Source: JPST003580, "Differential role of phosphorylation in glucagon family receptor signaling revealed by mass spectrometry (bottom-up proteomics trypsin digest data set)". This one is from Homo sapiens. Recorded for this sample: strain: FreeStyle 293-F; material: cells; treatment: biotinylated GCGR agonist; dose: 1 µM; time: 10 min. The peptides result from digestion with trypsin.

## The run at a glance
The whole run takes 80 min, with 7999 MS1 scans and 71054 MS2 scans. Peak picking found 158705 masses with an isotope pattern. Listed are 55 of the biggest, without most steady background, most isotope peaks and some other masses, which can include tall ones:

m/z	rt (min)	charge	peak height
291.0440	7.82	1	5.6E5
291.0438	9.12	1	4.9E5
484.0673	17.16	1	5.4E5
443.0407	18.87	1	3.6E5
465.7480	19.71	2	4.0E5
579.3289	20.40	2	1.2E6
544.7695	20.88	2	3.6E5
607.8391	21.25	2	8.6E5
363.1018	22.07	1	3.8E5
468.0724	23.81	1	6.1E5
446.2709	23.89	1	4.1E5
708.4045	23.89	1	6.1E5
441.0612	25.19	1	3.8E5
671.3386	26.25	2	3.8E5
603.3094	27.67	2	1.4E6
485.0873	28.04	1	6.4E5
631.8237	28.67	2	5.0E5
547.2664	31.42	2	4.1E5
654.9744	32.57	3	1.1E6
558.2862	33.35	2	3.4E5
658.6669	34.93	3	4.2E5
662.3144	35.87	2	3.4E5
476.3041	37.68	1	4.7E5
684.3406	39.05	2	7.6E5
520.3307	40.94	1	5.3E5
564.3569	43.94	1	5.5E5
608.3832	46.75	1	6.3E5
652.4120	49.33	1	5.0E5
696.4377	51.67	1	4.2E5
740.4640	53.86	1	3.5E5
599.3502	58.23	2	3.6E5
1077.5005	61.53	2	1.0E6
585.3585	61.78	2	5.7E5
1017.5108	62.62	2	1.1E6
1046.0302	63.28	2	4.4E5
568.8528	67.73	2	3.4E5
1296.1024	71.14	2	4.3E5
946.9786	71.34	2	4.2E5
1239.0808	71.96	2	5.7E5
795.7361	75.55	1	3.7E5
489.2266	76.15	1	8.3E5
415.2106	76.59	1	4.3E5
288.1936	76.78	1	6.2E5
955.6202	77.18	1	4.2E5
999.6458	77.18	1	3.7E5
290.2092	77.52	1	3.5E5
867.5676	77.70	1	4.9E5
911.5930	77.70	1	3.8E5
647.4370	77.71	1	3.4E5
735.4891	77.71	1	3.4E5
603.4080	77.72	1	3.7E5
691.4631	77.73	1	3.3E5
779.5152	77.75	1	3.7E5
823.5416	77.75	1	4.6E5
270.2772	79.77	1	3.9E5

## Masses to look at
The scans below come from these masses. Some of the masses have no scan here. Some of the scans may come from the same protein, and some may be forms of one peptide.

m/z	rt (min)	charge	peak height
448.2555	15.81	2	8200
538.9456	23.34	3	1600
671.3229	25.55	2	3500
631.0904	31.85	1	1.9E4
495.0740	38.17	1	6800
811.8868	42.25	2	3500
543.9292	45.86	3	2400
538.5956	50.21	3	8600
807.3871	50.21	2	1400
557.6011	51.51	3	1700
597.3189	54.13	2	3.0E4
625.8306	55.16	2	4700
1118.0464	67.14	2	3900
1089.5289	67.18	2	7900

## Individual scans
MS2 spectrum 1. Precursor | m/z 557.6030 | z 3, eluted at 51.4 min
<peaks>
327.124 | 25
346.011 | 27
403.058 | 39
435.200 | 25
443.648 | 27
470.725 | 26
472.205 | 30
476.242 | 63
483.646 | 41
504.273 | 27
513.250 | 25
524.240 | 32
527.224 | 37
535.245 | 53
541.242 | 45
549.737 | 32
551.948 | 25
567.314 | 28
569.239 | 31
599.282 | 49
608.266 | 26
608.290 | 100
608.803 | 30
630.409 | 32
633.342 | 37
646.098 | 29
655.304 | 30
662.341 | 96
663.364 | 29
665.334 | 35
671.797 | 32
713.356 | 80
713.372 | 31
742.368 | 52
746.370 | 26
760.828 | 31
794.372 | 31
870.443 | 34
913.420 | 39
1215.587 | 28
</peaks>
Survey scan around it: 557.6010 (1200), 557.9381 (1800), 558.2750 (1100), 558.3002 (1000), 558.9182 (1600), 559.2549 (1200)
Ion assignments:
  504.273 y4
  513.250 b5
  599.282 y11-H2O++
  608.290 y11++
  662.341 y6
  713.356 y13++
  913.420 y8-NH3
  1215.587 y11
Best hit: (cam)-MGPLGLDHMASSIER
Estimated confidence: 0.40
Source protein: Heterogeneous nuclear ribonucleoprotein M (HNRNPM, P52272), if the peptide is right

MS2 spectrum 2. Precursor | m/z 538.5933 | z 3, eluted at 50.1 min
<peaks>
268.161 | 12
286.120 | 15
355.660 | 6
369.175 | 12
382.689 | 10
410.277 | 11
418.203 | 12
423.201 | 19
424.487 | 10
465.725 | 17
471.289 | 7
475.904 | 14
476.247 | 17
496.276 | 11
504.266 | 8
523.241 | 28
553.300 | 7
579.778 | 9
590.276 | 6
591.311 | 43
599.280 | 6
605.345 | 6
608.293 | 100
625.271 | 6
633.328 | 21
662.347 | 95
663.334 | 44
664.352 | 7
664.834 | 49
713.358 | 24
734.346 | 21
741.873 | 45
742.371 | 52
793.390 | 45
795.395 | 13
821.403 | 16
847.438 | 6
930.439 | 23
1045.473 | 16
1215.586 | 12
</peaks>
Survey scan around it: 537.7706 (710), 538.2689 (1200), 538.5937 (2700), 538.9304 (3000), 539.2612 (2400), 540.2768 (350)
Ion assignments:
  286.120 b3
  423.201 internal GLDH
  465.725 y8++
  496.276 internal PLGLD
  523.241 y9++
  579.778 y10++
  590.276 b12-H2O++
  591.311 y5
  599.280 b12++
  608.293 y11++
  662.347 y6
  664.834 y12++
  713.358 y13++
  741.873 y14++
  742.371 y14++ isotope
  793.390 y7
  821.403 b8
  930.439 y8
  1045.473 y9
  1215.586 y11
Best hit: MGPLGLDHMASSIER
Estimated confidence: 0.99
Source protein: Heterogeneous nuclear ribonucleoprotein M (HNRNPM, P52272)

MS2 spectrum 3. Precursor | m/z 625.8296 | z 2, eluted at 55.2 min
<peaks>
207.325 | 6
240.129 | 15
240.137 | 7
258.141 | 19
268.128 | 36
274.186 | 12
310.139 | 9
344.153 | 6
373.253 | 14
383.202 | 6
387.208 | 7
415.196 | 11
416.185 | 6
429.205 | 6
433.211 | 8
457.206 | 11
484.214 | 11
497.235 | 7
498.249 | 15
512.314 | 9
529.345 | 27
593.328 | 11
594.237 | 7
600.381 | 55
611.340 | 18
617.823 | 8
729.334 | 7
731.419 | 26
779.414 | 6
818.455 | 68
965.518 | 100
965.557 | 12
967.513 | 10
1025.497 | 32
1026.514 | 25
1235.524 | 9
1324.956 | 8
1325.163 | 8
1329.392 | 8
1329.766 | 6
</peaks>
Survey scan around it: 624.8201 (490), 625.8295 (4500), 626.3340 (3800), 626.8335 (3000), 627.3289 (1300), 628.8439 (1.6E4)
Ion assignments:
  258.141 a2
  268.128 b2-H2O
  274.186 y2
  373.253 y3
  415.196 b3-H2O
  433.211 b3
  512.314 y5-NH3
  529.345 y5
  600.381 y6
  731.419 y7
  818.455 y8
  965.518 y9
Best hit: (cam)-EVFSMAGVVVR
Estimated confidence: 0.45
Also possible: E(cam)VFSMAGVVVR (0.15)
Source protein: Heterogeneous nuclear ribonucleoprotein M (HNRNPM, P52272), if the peptide is right

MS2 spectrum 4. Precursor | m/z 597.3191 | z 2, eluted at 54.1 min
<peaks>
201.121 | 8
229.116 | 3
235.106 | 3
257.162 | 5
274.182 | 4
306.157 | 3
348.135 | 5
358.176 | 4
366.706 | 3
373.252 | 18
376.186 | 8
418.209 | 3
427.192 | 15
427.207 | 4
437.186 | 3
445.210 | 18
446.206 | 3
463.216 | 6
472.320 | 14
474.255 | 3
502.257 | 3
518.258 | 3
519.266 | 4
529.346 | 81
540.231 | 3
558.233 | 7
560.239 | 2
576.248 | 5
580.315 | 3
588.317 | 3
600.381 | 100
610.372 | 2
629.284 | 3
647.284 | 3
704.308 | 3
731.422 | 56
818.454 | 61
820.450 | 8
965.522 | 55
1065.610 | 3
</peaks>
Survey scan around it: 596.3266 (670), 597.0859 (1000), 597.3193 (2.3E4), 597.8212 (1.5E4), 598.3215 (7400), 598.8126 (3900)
Ion assignments:
  201.121 a2
  229.116 b2
  235.106 internal FS
  257.162 y2-NH3
  274.182 y2
  358.176 b3-H2O
  373.252 y3
  376.186 b3
  437.186 internal FSMA
  445.210 b4-H2O
  463.216 b4
  472.320 y4
  474.255 y9-H2O++
  529.346 y5
  576.248 b5-H2O
  588.317 precursor-H2O++
  600.381 y6
  647.284 b6-H2O
  704.308 b7-H2O
  731.422 y7
  818.454 y8
  965.522 y9
Best hit: EVFSMAGVVVR
Estimated confidence: 0.99
Source protein: Heterogeneous nuclear ribonucleoprotein M (HNRNPM, P52272)

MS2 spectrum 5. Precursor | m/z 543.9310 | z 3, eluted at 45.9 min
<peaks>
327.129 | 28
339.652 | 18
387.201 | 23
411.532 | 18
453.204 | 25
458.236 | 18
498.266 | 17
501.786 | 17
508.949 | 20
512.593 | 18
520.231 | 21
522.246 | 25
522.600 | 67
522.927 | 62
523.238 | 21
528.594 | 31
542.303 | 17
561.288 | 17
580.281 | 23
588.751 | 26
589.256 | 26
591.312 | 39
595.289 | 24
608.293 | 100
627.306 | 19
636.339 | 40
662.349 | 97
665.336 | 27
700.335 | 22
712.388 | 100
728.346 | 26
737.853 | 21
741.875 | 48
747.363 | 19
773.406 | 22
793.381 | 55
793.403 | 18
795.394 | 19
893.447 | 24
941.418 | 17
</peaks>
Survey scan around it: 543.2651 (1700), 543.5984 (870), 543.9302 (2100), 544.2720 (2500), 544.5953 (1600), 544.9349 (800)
Relative to scan 2, this peptide measures about 16.01 Da heavier. Shared peaks include scan 2's y5, y6, y7, y9++, y11++ and y14++.
Ion assignments:
  522.600 precursor-CH4SO+++
  523.238 y9++
  591.312 y5
  608.293 y11++
  636.339 b7-CH4SO
  662.349 y6
  700.335 b7
  728.346 b14++
  741.875 y14++
  793.381 y7
Best hit: M(ox)GPLGLDHMASSIER
Estimated confidence: 0.99
Source protein: Heterogeneous nuclear ribonucleoprotein M (HNRNPM, P52272)

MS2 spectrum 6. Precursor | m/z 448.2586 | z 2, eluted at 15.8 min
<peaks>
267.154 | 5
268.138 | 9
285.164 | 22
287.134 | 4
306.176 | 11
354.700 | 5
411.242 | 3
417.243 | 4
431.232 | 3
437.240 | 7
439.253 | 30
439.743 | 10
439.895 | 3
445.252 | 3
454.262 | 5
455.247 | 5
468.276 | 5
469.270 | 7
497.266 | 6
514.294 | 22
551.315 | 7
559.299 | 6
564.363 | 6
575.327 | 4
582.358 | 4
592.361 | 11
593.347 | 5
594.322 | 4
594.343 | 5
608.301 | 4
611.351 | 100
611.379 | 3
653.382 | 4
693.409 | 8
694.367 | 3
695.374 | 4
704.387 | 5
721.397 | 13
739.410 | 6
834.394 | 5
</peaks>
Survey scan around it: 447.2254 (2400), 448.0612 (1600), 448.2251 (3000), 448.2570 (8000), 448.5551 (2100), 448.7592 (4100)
Ion assignments:
  267.154 b2-H2O
  268.138 b2-NH3
  285.164 b2
  287.134 y2-NH3
  306.176 y5++
  417.243 y3
  437.240 internal PPLE
  439.253 precursor-H2O++
  439.743 precursor-NH3++
  497.266 y4-NH3
  514.294 y4
  575.327 b5-NH3
  592.361 b5
  593.347 y5-H2O
  594.322 y5-NH3
  611.351 y5
  721.397 b6
Best hit: QRPPLER
Estimated confidence: 0.99
Source protein: RNA-binding protein FXR2 (FXR2, P51116)

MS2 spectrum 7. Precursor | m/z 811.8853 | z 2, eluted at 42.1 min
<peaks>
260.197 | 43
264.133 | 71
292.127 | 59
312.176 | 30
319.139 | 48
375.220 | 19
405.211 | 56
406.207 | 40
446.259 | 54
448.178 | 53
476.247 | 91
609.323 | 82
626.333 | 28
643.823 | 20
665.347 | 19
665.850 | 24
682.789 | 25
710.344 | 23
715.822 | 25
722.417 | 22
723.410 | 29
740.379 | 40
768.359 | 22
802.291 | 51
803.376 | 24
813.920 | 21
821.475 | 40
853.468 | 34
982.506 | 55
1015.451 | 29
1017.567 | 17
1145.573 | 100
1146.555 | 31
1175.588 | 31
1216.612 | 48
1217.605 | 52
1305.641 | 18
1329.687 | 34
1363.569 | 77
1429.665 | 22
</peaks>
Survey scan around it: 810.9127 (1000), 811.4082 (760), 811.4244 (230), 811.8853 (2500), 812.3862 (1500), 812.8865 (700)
Ion assignments:
  260.197 y2
  319.139 b2
  375.220 y3
  446.259 y4
  448.178 b3
  609.323 y5
  802.291 b6
  803.376 precursor-NH3++
  821.475 y7
  1175.588 y10
  1363.569 b11
Best hit: (cam)-FNEC(cam)GHVLYADIK
Estimated confidence: 0.75
Source protein: Heterogeneous nuclear ribonucleoprotein M (HNRNPM, P52272), if the peptide is right

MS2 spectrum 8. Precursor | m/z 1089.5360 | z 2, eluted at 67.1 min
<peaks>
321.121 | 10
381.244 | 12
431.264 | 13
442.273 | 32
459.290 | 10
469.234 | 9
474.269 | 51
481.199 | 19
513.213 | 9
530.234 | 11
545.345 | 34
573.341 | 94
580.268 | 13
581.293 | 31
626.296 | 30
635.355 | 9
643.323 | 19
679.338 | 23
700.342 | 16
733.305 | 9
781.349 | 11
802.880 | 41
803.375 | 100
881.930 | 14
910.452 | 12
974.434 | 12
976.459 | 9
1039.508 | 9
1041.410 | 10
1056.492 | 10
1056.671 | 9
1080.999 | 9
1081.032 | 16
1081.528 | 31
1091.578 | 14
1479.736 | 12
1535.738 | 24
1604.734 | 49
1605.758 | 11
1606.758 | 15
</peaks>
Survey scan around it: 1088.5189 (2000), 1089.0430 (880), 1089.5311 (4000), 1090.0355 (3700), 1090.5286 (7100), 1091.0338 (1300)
Ion assignments:
  431.264 y4
  513.213 b6-NH3
  530.234 b6
  626.296 b7-NH3
  635.355 y6
  643.323 b7
  700.342 b8
  881.930 y18++
  910.452 y19++
  1056.492 b12
  1081.032 precursor-NH3++
  1081.528 precursor-NH3++ isotope
  1535.738 y16
Best hit: GIGMGNIGPAGMGMEGIGFGINK
Estimated confidence: 0.90
Source protein: Heterogeneous nuclear ribonucleoprotein M (HNRNPM, P52272)

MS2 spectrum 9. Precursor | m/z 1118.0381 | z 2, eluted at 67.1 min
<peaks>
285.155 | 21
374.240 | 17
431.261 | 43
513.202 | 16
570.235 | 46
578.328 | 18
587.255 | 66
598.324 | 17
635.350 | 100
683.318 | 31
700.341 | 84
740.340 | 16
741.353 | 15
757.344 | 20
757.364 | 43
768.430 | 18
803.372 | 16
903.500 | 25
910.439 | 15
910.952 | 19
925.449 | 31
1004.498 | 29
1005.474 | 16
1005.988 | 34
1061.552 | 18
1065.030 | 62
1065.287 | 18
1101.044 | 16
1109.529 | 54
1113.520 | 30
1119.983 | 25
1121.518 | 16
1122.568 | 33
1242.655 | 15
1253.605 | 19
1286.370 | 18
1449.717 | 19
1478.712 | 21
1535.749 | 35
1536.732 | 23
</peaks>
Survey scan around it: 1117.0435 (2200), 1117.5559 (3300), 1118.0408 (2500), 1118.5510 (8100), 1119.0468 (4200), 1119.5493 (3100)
Ion assignments:
  285.155 b3
  374.240 y3
  431.261 y4
  570.235 b6-NH3
  578.328 y5
  587.255 b6
  635.350 y6
  683.318 b7-NH3
  700.341 b7
  740.340 b8-NH3
  757.364 b8
  910.439 y19++
  925.449 b10
  1109.529 precursor-NH3++
  1113.520 b12
  1122.568 y11
  1253.605 y12
  1478.712 y15
  1535.749 y16
Best hit: (cam)-GIGMGNIGPAGMGMEGIGFGINK
Estimated confidence: 0.45
Source protein: Heterogeneous nuclear ribonucleoprotein M (HNRNPM, P52272), if the peptide is right

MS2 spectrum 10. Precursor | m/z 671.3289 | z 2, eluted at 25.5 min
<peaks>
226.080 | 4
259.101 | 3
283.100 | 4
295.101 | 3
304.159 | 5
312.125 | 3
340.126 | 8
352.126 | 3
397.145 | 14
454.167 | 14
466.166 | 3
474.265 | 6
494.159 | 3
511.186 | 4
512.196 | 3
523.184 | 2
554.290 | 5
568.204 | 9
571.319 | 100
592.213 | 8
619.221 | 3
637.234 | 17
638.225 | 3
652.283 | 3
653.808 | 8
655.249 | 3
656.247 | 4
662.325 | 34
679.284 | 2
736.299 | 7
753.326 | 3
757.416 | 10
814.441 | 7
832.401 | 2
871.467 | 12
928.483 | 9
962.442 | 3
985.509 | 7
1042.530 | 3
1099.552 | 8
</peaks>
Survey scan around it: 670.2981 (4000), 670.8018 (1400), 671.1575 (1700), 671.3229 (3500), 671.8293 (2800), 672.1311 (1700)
Ion assignments: -
Best hit: unknown

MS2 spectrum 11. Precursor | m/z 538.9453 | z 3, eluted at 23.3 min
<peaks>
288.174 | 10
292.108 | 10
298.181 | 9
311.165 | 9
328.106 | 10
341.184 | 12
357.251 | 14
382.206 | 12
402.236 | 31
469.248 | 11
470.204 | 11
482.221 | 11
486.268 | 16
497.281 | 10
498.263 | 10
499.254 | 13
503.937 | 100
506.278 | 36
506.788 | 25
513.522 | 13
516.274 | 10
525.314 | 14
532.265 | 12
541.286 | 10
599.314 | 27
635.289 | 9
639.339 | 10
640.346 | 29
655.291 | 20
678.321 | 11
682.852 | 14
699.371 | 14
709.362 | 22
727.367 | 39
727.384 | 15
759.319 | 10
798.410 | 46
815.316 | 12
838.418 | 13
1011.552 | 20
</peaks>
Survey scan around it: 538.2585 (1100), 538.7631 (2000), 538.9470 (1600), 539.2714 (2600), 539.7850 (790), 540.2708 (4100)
Ion assignments:
  498.263 b5-H2O
  516.274 b5
Best hit: FLSPAFQEFLAGMR at M+1
Estimated confidence: 0.35
Source protein: Baculoviral IAP repeat-containing protein 1 (NAIP, Q13075), if the peptide is right

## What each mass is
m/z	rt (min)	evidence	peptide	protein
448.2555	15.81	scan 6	QRPPLER	FXR2
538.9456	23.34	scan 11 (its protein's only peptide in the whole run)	FLSPAFQEFLAGMR at M+1 (only a guess)	NAIP, if the peptide is right (rests on one peptide)
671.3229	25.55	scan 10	unknown	-
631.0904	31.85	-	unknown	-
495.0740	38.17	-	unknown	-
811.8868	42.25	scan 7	(cam)-FNEC(cam)GHVLYADIK (uncertain)	HNRNPM, if the peptide is right
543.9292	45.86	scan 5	M(ox)GPLGLDHMASSIER	HNRNPM
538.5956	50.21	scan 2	MGPLGLDHMASSIER	HNRNPM
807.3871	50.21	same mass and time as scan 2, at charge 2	MGPLGLDHMASSIER	HNRNPM
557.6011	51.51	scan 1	(cam)-MGPLGLDHMASSIER (only a guess)	HNRNPM, if the peptide is right
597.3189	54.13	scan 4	EVFSMAGVVVR	HNRNPM
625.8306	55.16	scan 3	(cam)-EVFSMAGVVVR (only a guess)	HNRNPM, if the peptide is right
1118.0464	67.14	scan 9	(cam)-GIGMGNIGPAGMGMEGIGFGINK (only a guess)	HNRNPM, if the peptide is right
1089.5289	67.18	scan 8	GIGMGNIGPAGMGMEGIGFGINK	HNRNPM

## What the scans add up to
- Scans 2, 4, 5 and 8: 3 peptides of Heterogeneous nuclear ribonucleoprotein M (HNRNPM, P52272). These scans cover residues 222-232, 323-345 and 457-471 of its 730 residues. Scans 1, 3, 7 and 9 may belong here too.